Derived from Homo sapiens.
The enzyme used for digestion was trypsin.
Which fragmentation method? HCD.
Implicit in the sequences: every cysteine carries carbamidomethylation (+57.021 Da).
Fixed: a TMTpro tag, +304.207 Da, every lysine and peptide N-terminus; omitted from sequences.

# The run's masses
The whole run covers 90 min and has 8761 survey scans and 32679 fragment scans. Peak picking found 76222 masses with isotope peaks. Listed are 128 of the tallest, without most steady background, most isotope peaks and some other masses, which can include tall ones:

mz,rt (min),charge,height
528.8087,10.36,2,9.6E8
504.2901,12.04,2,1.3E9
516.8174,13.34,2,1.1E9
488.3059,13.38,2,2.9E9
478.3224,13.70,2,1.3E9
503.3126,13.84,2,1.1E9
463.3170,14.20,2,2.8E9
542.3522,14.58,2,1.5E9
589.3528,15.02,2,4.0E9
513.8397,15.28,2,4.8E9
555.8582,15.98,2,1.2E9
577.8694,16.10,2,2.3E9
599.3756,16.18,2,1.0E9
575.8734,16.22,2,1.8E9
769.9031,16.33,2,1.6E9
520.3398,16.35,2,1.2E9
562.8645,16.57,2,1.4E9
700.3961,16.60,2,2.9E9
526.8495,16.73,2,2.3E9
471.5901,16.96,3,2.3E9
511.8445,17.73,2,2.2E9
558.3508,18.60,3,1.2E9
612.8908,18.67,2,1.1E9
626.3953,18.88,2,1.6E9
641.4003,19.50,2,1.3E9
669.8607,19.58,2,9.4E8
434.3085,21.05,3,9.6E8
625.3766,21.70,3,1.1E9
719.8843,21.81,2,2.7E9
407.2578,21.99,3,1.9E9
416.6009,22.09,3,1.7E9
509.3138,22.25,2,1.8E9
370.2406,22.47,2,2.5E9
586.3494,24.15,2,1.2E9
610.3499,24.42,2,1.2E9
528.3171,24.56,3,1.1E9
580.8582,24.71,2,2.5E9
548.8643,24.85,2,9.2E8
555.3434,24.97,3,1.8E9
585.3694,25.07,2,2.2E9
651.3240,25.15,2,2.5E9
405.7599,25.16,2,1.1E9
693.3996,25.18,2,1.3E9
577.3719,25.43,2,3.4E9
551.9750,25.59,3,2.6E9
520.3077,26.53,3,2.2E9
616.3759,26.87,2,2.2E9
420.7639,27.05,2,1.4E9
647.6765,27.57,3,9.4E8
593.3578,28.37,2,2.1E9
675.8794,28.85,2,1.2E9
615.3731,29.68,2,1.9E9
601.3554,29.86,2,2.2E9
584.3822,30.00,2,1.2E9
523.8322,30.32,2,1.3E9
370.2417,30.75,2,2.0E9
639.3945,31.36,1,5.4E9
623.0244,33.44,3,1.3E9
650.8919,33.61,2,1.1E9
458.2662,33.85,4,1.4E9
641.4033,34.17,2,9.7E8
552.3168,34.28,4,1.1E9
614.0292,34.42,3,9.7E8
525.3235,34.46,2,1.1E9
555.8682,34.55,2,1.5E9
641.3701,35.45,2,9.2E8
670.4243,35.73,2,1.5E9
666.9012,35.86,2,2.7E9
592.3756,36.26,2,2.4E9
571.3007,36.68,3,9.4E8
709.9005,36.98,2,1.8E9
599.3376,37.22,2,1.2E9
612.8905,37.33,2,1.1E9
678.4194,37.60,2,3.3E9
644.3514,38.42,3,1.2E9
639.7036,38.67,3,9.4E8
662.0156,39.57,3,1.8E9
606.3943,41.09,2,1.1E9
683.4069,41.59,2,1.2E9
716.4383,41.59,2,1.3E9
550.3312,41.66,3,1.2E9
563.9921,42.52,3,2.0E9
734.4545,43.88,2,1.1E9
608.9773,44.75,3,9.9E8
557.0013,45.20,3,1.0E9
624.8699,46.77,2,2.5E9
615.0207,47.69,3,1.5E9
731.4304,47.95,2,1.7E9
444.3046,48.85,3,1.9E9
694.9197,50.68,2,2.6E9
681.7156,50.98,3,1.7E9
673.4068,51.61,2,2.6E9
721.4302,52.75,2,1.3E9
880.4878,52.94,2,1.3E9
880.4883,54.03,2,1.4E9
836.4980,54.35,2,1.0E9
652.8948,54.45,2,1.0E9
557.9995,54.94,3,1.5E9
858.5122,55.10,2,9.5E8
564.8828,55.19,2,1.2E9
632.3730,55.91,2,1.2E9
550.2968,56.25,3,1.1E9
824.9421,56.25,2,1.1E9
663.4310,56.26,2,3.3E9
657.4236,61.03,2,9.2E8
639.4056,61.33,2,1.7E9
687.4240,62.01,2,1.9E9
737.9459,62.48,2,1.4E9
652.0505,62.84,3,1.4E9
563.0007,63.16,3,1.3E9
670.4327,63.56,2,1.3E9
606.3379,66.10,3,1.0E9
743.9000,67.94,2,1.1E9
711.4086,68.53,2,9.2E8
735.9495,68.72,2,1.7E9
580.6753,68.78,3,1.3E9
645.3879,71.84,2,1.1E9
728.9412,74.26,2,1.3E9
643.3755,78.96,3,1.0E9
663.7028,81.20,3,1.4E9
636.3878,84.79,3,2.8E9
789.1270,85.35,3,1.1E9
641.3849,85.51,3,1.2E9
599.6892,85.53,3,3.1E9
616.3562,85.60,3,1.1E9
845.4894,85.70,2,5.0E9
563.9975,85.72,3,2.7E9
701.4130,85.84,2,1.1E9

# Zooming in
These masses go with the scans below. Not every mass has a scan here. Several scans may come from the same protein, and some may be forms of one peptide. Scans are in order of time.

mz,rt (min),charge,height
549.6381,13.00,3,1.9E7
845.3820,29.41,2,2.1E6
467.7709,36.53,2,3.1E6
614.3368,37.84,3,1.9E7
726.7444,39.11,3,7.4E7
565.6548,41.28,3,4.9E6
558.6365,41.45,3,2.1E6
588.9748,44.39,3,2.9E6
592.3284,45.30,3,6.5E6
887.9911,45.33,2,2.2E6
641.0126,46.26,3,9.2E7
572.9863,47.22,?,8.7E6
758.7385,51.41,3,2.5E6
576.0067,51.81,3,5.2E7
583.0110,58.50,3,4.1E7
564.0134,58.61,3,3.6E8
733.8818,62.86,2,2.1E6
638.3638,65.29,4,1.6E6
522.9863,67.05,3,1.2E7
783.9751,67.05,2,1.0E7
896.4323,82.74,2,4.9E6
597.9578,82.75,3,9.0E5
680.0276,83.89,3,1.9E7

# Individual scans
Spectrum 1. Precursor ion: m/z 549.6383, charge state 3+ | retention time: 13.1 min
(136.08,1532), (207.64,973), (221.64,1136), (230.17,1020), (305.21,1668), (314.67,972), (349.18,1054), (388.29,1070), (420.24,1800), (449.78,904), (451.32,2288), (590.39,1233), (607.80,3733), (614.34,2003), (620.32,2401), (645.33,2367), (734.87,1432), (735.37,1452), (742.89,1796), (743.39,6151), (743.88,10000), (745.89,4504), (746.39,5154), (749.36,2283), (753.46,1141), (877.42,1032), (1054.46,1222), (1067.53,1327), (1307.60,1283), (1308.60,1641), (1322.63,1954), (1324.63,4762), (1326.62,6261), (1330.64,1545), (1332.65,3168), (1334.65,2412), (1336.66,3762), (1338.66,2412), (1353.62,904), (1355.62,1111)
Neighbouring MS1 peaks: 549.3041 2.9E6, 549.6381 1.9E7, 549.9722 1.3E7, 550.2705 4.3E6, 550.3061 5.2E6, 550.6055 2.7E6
Peak annotations: 451.32 = y1, 449.78 = y4++, 614.34 = y7++, 420.24 = b1, 620.32 = b3, 749.36 = b4, 877.42 = b5, 590.39 = y2-NH3, 753.46 = y3-NH3, 136.08 = imm Y, 305.21 = cleaved tag
Potential peptides: {"DEAEQYRK": "98%"}
From: Splicing factor 3B subunit 1 (SF3B1, O75533)

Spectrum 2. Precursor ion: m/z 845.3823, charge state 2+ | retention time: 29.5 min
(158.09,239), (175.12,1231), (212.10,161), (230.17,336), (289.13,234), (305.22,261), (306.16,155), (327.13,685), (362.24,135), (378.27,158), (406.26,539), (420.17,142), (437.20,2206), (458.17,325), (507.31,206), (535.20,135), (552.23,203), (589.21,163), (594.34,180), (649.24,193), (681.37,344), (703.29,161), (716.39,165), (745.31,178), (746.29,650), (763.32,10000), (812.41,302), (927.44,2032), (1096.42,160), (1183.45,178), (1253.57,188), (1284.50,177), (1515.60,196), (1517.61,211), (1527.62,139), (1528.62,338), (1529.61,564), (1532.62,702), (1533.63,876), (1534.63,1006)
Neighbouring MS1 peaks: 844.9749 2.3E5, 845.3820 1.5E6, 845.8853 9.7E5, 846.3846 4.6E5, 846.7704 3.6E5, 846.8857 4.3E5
Peak annotations: 175.12 = y1, 306.16 = y2, 437.20 = y3, 552.23 = y4, 763.32 = y6, 1096.42 = y9, 1183.45 = y10, 1284.50 = y11, 406.26 = b1, 507.31 = b2, 594.34 = b3, 681.37 = b4, 812.41 = b5, 927.44 = b6, 1253.57 = b9, 158.09 = y1-NH3, 289.13 = y2-NH3, 420.17 = y3-NH3, 535.20 = y4-NH3, 649.24 = y5-NH3, 745.31 = y6-H2O, 746.29 = y6-NH3, 378.27 = a1, 212.10 = PN internal, 327.13 = DPN internal, 458.17 = MDPN internal, 589.21 = PNDMM internal, 305.22 = cleaved tag
Potential peptides: {"TTSSMDPNDMMR": "99%"}
From: Serine/threonine-protein kinase MARK1 (MARK1, Q9P0L2)

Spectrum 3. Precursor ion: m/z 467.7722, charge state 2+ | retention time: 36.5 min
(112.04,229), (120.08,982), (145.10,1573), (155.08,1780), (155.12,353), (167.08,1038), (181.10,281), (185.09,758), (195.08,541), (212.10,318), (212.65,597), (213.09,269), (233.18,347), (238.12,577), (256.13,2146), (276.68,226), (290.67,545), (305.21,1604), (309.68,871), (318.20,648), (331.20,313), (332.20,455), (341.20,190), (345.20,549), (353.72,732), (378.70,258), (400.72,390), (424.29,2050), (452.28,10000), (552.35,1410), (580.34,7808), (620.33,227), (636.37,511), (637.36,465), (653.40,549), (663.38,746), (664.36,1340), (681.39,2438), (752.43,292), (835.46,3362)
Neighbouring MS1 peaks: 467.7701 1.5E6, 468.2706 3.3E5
Peak annotations: no ion series assigned
Potential peptides: none found

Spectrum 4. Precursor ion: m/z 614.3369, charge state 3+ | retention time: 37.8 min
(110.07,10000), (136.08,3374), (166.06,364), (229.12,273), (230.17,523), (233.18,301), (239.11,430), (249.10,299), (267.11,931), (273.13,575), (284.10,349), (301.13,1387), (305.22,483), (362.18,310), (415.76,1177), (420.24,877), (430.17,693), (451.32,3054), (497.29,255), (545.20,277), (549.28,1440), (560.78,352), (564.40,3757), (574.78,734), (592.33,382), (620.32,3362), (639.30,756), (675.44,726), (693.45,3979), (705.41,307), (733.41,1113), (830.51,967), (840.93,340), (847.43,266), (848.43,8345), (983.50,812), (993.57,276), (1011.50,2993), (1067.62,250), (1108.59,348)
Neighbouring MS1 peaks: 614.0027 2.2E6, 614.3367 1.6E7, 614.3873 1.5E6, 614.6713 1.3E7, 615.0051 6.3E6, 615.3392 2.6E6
Peak annotations: 451.32 = y1, 564.40 = y2, 693.45 = y3, 830.51 = y4, 415.76 = y4++, 993.57 = y5, 497.29 = y5++, 1108.59 = y6, 420.24 = b1, 549.28 = b2, 620.32 = b3, 733.41 = b4, 848.43 = b5, 1011.50 = b6, 574.78 = b7++, 639.30 = b8++, 675.44 = y3-H2O, 592.33 = a3, 705.41 = a4, 983.50 = a6, 229.12 = ID internal, 239.11 = HE-CO internal, 249.10 = HE-H2O internal, 267.11 = HE internal, 273.13 = YH-CO internal, 301.13 = YH internal, 430.17 = YHE internal, 545.20 = DYHE internal, 110.07 = imm H, 136.08 = imm Y, 305.22 = cleaved tag
Potential peptides: {"DEAIDYHELK": "99%"}
From: Centrin-3 (CETN3, O15182)

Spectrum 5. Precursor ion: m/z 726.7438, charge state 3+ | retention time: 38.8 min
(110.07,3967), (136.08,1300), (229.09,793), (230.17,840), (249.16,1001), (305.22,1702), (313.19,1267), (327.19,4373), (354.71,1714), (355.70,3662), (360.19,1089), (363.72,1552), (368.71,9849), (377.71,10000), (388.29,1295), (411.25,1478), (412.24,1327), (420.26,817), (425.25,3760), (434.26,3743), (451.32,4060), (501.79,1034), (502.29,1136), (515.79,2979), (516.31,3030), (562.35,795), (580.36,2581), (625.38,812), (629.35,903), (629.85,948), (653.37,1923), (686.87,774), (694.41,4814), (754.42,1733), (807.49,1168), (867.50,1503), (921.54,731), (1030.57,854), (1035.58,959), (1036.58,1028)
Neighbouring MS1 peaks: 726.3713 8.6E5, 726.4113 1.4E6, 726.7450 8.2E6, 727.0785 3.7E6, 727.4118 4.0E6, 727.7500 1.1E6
Peak annotations: 451.32 = y1, 580.36 = y2, 694.41 = y3, 807.49 = y4, 921.54 = y5, 1035.58 = y6, 516.31 = b2, 653.37 = b3, 327.19 = b3++, 754.42 = b4, 377.71 = b4++, 867.50 = b5, 434.26 = b5++, 1030.57 = b6, 515.79 = b6++, 629.35 = b8++, 562.35 = y2-H2O, 368.71 = b4-H2O++, 425.25 = b5-H2O++, 625.38 = a3, 229.09 = NN internal, 110.07 = imm H, 136.08 = imm Y, 305.22 = cleaved tag, 629.85 = b8++ M+1, 1036.58 = y6 M+1
Potential peptides: {"PNHTIYINNLNEK": "99%"}
From: U1 small nuclear ribonucleoprotein A (SNRPA, P09012)

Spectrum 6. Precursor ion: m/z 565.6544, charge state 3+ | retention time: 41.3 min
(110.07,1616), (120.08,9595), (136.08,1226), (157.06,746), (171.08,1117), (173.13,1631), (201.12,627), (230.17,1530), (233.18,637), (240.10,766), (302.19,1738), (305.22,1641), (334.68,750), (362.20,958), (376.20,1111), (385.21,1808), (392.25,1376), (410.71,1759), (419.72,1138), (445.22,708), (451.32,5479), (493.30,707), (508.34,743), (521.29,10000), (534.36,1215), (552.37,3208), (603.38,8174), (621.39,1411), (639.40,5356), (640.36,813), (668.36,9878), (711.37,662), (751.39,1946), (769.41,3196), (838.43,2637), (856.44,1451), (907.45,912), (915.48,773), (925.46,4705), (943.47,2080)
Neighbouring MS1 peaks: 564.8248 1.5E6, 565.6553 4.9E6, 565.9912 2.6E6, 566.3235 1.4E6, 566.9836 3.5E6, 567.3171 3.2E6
Peak annotations: 451.32 = y1, 552.37 = y2, 639.40 = y3, 392.25 = b1, 521.29 = b2, 668.36 = b3, 769.41 = b4, 856.44 = b5, 943.47 = b6, 534.36 = y2-H2O, 621.39 = y3-H2O, 751.39 = b4-H2O, 838.43 = b5-H2O, 925.46 = b6-H2O, 493.30 = a2, 640.36 = a3, 915.48 = a6, 173.13 = SL-CO internal, 201.12 = SL internal, 120.08 = imm F, 305.22 = cleaved tag
Potential peptides: {"SEFTSSLSTK": "99%"}
From: Serine/threonine-protein phosphatase 6 regulatory subunit 3 (PPP6R3, Q5H9R7)

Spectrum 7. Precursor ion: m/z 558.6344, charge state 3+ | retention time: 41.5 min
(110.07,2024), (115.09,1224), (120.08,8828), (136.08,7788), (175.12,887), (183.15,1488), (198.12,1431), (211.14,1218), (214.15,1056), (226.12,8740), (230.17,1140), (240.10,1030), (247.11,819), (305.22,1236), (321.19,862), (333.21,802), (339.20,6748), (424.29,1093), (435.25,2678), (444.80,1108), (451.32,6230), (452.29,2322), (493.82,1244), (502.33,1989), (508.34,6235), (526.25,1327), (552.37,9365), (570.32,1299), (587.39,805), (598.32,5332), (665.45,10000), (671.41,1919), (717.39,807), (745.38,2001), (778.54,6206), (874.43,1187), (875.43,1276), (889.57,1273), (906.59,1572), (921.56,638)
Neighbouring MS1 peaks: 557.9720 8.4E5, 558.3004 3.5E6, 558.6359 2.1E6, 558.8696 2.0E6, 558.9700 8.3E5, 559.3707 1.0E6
Peak annotations: no ion series assigned
Potential peptides: unidentified

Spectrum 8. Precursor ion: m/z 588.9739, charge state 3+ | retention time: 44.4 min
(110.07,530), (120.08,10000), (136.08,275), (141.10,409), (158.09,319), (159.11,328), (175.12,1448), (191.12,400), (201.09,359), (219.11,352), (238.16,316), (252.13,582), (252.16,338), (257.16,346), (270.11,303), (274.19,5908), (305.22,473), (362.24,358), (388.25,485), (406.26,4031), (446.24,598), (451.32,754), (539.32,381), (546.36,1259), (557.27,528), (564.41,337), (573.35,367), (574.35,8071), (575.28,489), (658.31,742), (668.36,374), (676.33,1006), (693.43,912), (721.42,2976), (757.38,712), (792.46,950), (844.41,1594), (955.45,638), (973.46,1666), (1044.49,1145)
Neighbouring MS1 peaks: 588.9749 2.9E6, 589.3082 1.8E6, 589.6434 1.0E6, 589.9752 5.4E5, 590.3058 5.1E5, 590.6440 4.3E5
Peak annotations: 175.12 = y1, 274.19 = y2, 446.24 = y4, 575.28 = y5, 658.31 = y6, 757.38 = y7, 844.41 = y8, 973.46 = y9, 1044.49 = y10, 406.26 = b1, 574.35 = b3, 721.42 = b4, 792.46 = b5, 158.09 = y1-NH3, 257.16 = y2-NH3, 557.27 = y5-H2O, 955.45 = y9-H2O, 546.36 = a3, 693.43 = a4, 191.12 = AF-CO internal, 201.09 = AE internal, 219.11 = AF internal, 270.11 = T(-18.01)EG internal, 120.08 = imm F, 305.22 = cleaved tag
Potential peptides: {"TPAFAESVT(-18.01)EGDVR": "55%", "TPAFAES(-18.01)VTEGDVR": "25%"}
From: Dihydrolipoyllysine-residue succinyltransferase component of 2-oxoglutarate dehydrogenase complex, mitochondrial (DLST, P36957), if the peptide is right

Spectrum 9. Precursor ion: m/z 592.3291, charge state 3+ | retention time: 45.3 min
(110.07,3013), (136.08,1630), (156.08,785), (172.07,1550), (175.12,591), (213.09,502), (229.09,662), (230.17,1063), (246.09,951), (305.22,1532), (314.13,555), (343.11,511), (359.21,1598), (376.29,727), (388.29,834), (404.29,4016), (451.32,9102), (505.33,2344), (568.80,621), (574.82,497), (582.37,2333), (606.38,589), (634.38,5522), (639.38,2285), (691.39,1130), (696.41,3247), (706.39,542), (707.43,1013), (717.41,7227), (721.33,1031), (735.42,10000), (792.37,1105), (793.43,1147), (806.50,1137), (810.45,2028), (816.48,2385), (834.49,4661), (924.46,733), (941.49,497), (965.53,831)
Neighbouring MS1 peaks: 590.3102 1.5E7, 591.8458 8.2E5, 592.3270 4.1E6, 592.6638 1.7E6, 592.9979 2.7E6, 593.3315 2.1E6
Peak annotations: 451.32 = y1, 582.37 = y2, 639.38 = y3, 696.41 = y4, 810.45 = y5, 941.49 = y6, 404.29 = b1, 505.33 = b2, 634.38 = b3, 735.42 = b4, 834.49 = b5, 965.53 = b6, 793.43 = y5-NH3, 924.46 = y6-NH3, 717.41 = b4-H2O, 816.48 = b5-H2O, 376.29 = a1, 606.38 = a3, 707.43 = a4, 806.50 = a5, 172.07 = NG internal, 229.09 = NGG internal, 246.09 = MN internal, 305.22 = cleaved tag
Potential peptides: {"VTETVMNGGMK": "99%"}
From: Serine/threonine-protein phosphatase 6 regulatory subunit 3 (PPP6R3, Q5H9R7)

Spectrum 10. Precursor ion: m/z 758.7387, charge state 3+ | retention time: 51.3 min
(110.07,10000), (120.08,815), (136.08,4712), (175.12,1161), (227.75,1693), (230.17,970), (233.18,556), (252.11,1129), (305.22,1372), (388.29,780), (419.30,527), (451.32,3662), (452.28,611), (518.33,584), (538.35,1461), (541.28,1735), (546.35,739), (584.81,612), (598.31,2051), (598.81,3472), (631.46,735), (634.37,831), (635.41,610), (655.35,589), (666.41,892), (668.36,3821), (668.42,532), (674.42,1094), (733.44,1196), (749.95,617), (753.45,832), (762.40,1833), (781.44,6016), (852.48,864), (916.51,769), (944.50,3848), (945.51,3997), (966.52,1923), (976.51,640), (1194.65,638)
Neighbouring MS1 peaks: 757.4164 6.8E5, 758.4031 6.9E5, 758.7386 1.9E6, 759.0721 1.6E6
Peak annotations: 451.32 = y1, 538.35 = y2, 666.41 = y3, 852.48 = y5, 966.52 = y6, 452.28 = b1, 668.36 = b3, 781.44 = b4, 944.50 = b5, 541.28 = b6++, 598.31 = b7++, 753.45 = a4, 916.51 = a5, 252.11 = HN internal, 110.07 = imm H, 120.08 = imm F, 136.08 = imm Y, 305.22 = cleaved tag, 945.51 = b5 M+1
Potential peptides: {"FSEIYHNINADQSK": "99%"}
From: Aryl hydrocarbon receptor nuclear translocator (ARNT, P27540)

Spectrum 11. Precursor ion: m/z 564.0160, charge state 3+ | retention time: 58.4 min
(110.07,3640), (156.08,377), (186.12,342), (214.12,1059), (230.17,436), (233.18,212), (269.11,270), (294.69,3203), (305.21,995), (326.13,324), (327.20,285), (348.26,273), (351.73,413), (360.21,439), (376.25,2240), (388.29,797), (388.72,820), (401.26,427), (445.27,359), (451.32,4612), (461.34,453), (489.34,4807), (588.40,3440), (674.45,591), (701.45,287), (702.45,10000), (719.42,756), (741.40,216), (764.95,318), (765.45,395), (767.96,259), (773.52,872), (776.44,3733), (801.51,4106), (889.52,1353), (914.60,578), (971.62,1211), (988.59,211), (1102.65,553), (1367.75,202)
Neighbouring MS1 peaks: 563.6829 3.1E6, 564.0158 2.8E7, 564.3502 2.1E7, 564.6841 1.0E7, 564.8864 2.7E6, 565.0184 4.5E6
Peak annotations: 451.32 = y1, 294.69 = y2++, 719.42 = y3, 360.21 = y3++, 776.44 = y4, 388.72 = y4++, 889.52 = y5, 445.27 = y5++, 988.59 = y6, 376.25 = b1, 489.34 = b2, 588.40 = b3, 702.45 = b4, 801.51 = b5, 914.60 = b6, 971.62 = b7, 1102.65 = b8, 348.26 = a1, 461.34 = a2, 674.45 = a4, 773.52 = a5, 186.12 = VN-CO internal, 214.12 = VN internal, 269.11 = MH internal, 326.13 = GMH internal, 327.20 = IVN internal, 110.07 = imm H, 305.21 = cleaved tag
Potential peptides: {"AIVNVIGMHK": "99%"}
From: Splicing factor 3B subunit 1 (SF3B1, O75533)

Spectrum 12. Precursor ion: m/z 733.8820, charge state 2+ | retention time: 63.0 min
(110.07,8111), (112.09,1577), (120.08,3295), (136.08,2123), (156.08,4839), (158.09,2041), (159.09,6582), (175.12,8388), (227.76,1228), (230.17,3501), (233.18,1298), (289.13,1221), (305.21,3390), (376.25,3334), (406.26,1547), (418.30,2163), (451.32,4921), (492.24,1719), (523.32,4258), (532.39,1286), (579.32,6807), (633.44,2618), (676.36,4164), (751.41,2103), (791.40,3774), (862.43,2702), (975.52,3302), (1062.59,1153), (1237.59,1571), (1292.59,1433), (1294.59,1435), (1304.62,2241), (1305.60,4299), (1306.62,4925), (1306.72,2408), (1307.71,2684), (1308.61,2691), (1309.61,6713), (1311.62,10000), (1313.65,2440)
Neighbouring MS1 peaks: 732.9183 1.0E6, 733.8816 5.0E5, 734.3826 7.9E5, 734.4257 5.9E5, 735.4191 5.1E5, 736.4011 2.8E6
Peak annotations: 175.12 = y1, 492.24 = y3, 791.40 = y5, 676.36 = b3, 862.43 = b4, 975.52 = b5, 158.09 = y1-NH3, 289.13 = y2-NH3, 112.09 = imm R-NH3, 159.09 = imm W, 305.21 = cleaved tag
Potential peptides: {"NQEWLWMR": "98%"}
From: Aryl hydrocarbon receptor nuclear translocator (ARNT, P27540)

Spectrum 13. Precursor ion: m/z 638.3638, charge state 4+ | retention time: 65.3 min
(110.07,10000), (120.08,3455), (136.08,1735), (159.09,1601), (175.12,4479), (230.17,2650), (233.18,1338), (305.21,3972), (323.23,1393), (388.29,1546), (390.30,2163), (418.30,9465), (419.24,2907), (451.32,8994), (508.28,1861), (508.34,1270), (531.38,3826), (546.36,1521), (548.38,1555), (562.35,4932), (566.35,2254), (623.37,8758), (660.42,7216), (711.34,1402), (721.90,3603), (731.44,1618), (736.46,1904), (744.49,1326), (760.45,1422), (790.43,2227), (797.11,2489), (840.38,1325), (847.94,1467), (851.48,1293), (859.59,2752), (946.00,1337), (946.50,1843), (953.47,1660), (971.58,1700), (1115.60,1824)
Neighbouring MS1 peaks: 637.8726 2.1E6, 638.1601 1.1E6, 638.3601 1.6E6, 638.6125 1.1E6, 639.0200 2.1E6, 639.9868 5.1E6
Peak annotations: 175.12 = y1, 419.24 = y3, 840.38 = y6, 953.47 = y7, 721.90 = y9++, 790.43 = y10++, 847.94 = y11++, 946.00 = y13++, 418.30 = b1, 531.38 = b2, 660.42 = b3, 971.58 = b6, 390.30 = a1, 110.07 = imm H, 120.08 = imm F, 136.08 = imm Y, 305.21 = cleaved tag, 946.50 = y13++ M+1
Potential peptides: {"LLEPVDHGKIEYEPFR": "99%"}
From: Probable ATP-dependent RNA helicase DDX46 (DDX46, Q7L014)

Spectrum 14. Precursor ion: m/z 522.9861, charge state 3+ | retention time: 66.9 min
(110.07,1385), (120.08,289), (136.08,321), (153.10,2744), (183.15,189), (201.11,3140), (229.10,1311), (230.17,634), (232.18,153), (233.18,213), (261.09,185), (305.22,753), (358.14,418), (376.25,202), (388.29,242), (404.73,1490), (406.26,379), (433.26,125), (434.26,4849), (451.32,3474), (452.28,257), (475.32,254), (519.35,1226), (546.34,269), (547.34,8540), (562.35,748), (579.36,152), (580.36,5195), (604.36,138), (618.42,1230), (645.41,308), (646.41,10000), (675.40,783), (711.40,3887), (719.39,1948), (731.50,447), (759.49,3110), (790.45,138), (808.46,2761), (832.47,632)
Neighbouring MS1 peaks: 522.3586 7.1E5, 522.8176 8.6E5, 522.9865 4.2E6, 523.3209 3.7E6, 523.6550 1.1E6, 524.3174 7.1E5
Peak annotations: 451.32 = y1, 580.36 = y2, 711.40 = y3, 808.46 = y4, 404.73 = y4++, 434.26 = b1, 547.34 = b2, 646.41 = b3, 759.49 = b4, 562.35 = y2-H2O, 790.45 = y4-H2O, 406.26 = a1, 519.35 = a2, 618.42 = a3, 731.50 = a4, 201.11 = PM-CO internal, 229.10 = PM internal, 261.09 = ME internal, 358.14 = PME internal, 305.22 = cleaved tag
Potential peptides: {"EIVLPMEK": "99%"}
From: Rab GTPase-binding effector protein 2 (RABEP2, Q9H5N1)

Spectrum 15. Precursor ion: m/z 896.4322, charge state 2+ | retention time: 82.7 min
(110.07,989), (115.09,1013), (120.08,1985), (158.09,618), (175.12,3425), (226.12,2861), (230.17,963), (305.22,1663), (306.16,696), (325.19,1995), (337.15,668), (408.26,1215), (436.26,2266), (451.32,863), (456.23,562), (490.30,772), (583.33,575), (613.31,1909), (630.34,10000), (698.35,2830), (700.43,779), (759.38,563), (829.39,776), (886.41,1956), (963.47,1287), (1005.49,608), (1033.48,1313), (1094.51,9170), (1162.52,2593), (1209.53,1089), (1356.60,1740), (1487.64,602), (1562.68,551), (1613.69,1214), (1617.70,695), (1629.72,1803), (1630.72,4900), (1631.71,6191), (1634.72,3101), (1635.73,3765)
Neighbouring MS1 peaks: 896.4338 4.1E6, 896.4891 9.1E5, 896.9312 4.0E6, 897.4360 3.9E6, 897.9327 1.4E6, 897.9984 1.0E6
Peak annotations: 175.12 = y1, 306.16 = y2, 630.34 = y5, 759.38 = y6, 963.47 = y8, 1094.51 = y9, 1209.53 = y10, 1356.60 = y11, 436.26 = b1, 583.33 = b2, 698.35 = b3, 829.39 = b4, 886.41 = b5, 1033.48 = b6, 1162.52 = b7, 158.09 = y1-NH3, 613.31 = y5-NH3, 408.26 = a1, 226.12 = PQ internal, 325.19 = PQV internal, 456.23 = PQVM internal, 120.08 = imm F, 305.22 = cleaved tag
Potential peptides: {"MFDMGFEPQVMR": "99%"}
From: Probable ATP-dependent RNA helicase DDX46 (DDX46, Q7L014)

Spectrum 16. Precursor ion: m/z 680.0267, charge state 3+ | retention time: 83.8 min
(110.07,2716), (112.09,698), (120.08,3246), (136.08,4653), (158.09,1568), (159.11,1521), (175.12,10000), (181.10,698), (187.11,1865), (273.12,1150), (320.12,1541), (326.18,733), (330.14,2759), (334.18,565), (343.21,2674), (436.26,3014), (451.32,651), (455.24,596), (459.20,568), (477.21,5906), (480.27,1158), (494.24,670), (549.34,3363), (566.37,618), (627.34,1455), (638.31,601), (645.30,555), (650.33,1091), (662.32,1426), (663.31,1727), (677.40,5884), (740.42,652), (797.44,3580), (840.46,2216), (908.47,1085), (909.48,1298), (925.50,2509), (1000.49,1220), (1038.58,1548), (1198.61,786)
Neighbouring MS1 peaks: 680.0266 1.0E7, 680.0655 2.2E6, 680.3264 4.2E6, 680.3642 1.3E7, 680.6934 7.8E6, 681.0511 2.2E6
Peak annotations: 175.12 = y1, 343.21 = y3, 480.27 = y4, 627.34 = y5, 740.42 = y6, 797.44 = y7, 925.50 = y8, 1038.58 = y9, 1198.61 = y10, 436.26 = b1, 549.34 = b2, 677.40 = b3, 840.46 = b4, 1000.49 = b5, 158.09 = y1-NH3, 326.18 = y3-NH3, 908.47 = y8-NH3, 455.24 = GLFH internal, 459.20 = CLQG internal, 110.07 = imm H, 112.09 = imm R-NH3, 120.08 = imm F, 136.08 = imm Y
Potential peptides: {"MLQYCLQGLFHPAR": "99%"}
From: Splicing factor 3B subunit 1 (SF3B1, O75533)

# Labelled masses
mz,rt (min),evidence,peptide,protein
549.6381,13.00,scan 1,DEAEQYRK,SF3B1
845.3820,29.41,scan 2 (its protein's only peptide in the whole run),TTSSMDPNDMMR,MARK1 (rests on one peptide)
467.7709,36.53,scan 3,unlabelled,-
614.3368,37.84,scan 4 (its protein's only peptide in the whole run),DEAIDYHELK,CETN3 (rests on one peptide)
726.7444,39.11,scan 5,PNHTIYINNLNEK,SNRPA
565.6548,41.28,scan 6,SEFTSSLSTK,PPP6R3
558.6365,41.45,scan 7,unlabelled,-
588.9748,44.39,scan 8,TPAFAESVT(-18.01)EGDVR (uncertain),"DLST, if the peptide is right"
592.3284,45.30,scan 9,VTETVMNGGMK,PPP6R3
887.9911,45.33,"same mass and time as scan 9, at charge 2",VTETVMNGGMK,PPP6R3
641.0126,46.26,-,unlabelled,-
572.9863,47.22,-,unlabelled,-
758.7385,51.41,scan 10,FSEIYHNINADQSK,ARNT
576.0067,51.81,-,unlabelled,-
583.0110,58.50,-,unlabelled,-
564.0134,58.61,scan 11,AIVNVIGMHK,SF3B1
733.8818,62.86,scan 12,NQEWLWMR,ARNT
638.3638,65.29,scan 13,LLEPVDHGKIEYEPFR,DDX46
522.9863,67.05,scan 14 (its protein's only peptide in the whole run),EIVLPMEK,RABEP2 (rests on one peptide)
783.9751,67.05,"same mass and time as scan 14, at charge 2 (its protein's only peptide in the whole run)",EIVLPMEK,RABEP2 (rests on one peptide)
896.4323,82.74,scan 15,MFDMGFEPQVMR,DDX46
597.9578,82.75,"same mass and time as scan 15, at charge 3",MFDMGFEPQVMR,DDX46
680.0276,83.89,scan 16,MLQYCLQGLFHPAR,SF3B1

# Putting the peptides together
- Scans 1, 11 and 16: 3 peptides of Splicing factor 3B subunit 1 (SF3B1, O75533). These scans cover residues 859-866, 999-1008 and 1246-1259 of its 1304 residues.
- Scans 6 and 9: 2 peptides of Serine/threonine-protein phosphatase 6 regulatory subunit 3 (PPP6R3, Q5H9R7). These scans cover residues 724-733 and 789-799 of its 873 residues.
- Scans 10 and 12: 2 peptides of Aryl hydrocarbon receptor nuclear translocator (ARNT, P27540). These scans cover residues 433-440 and 557-570 of its 789 residues.
- Scans 13 and 15: 2 peptides of Probable ATP-dependent RNA helicase DDX46 (DDX46, Q7L014). These scans cover residues 317-332 and 534-545 of its 1031 residues.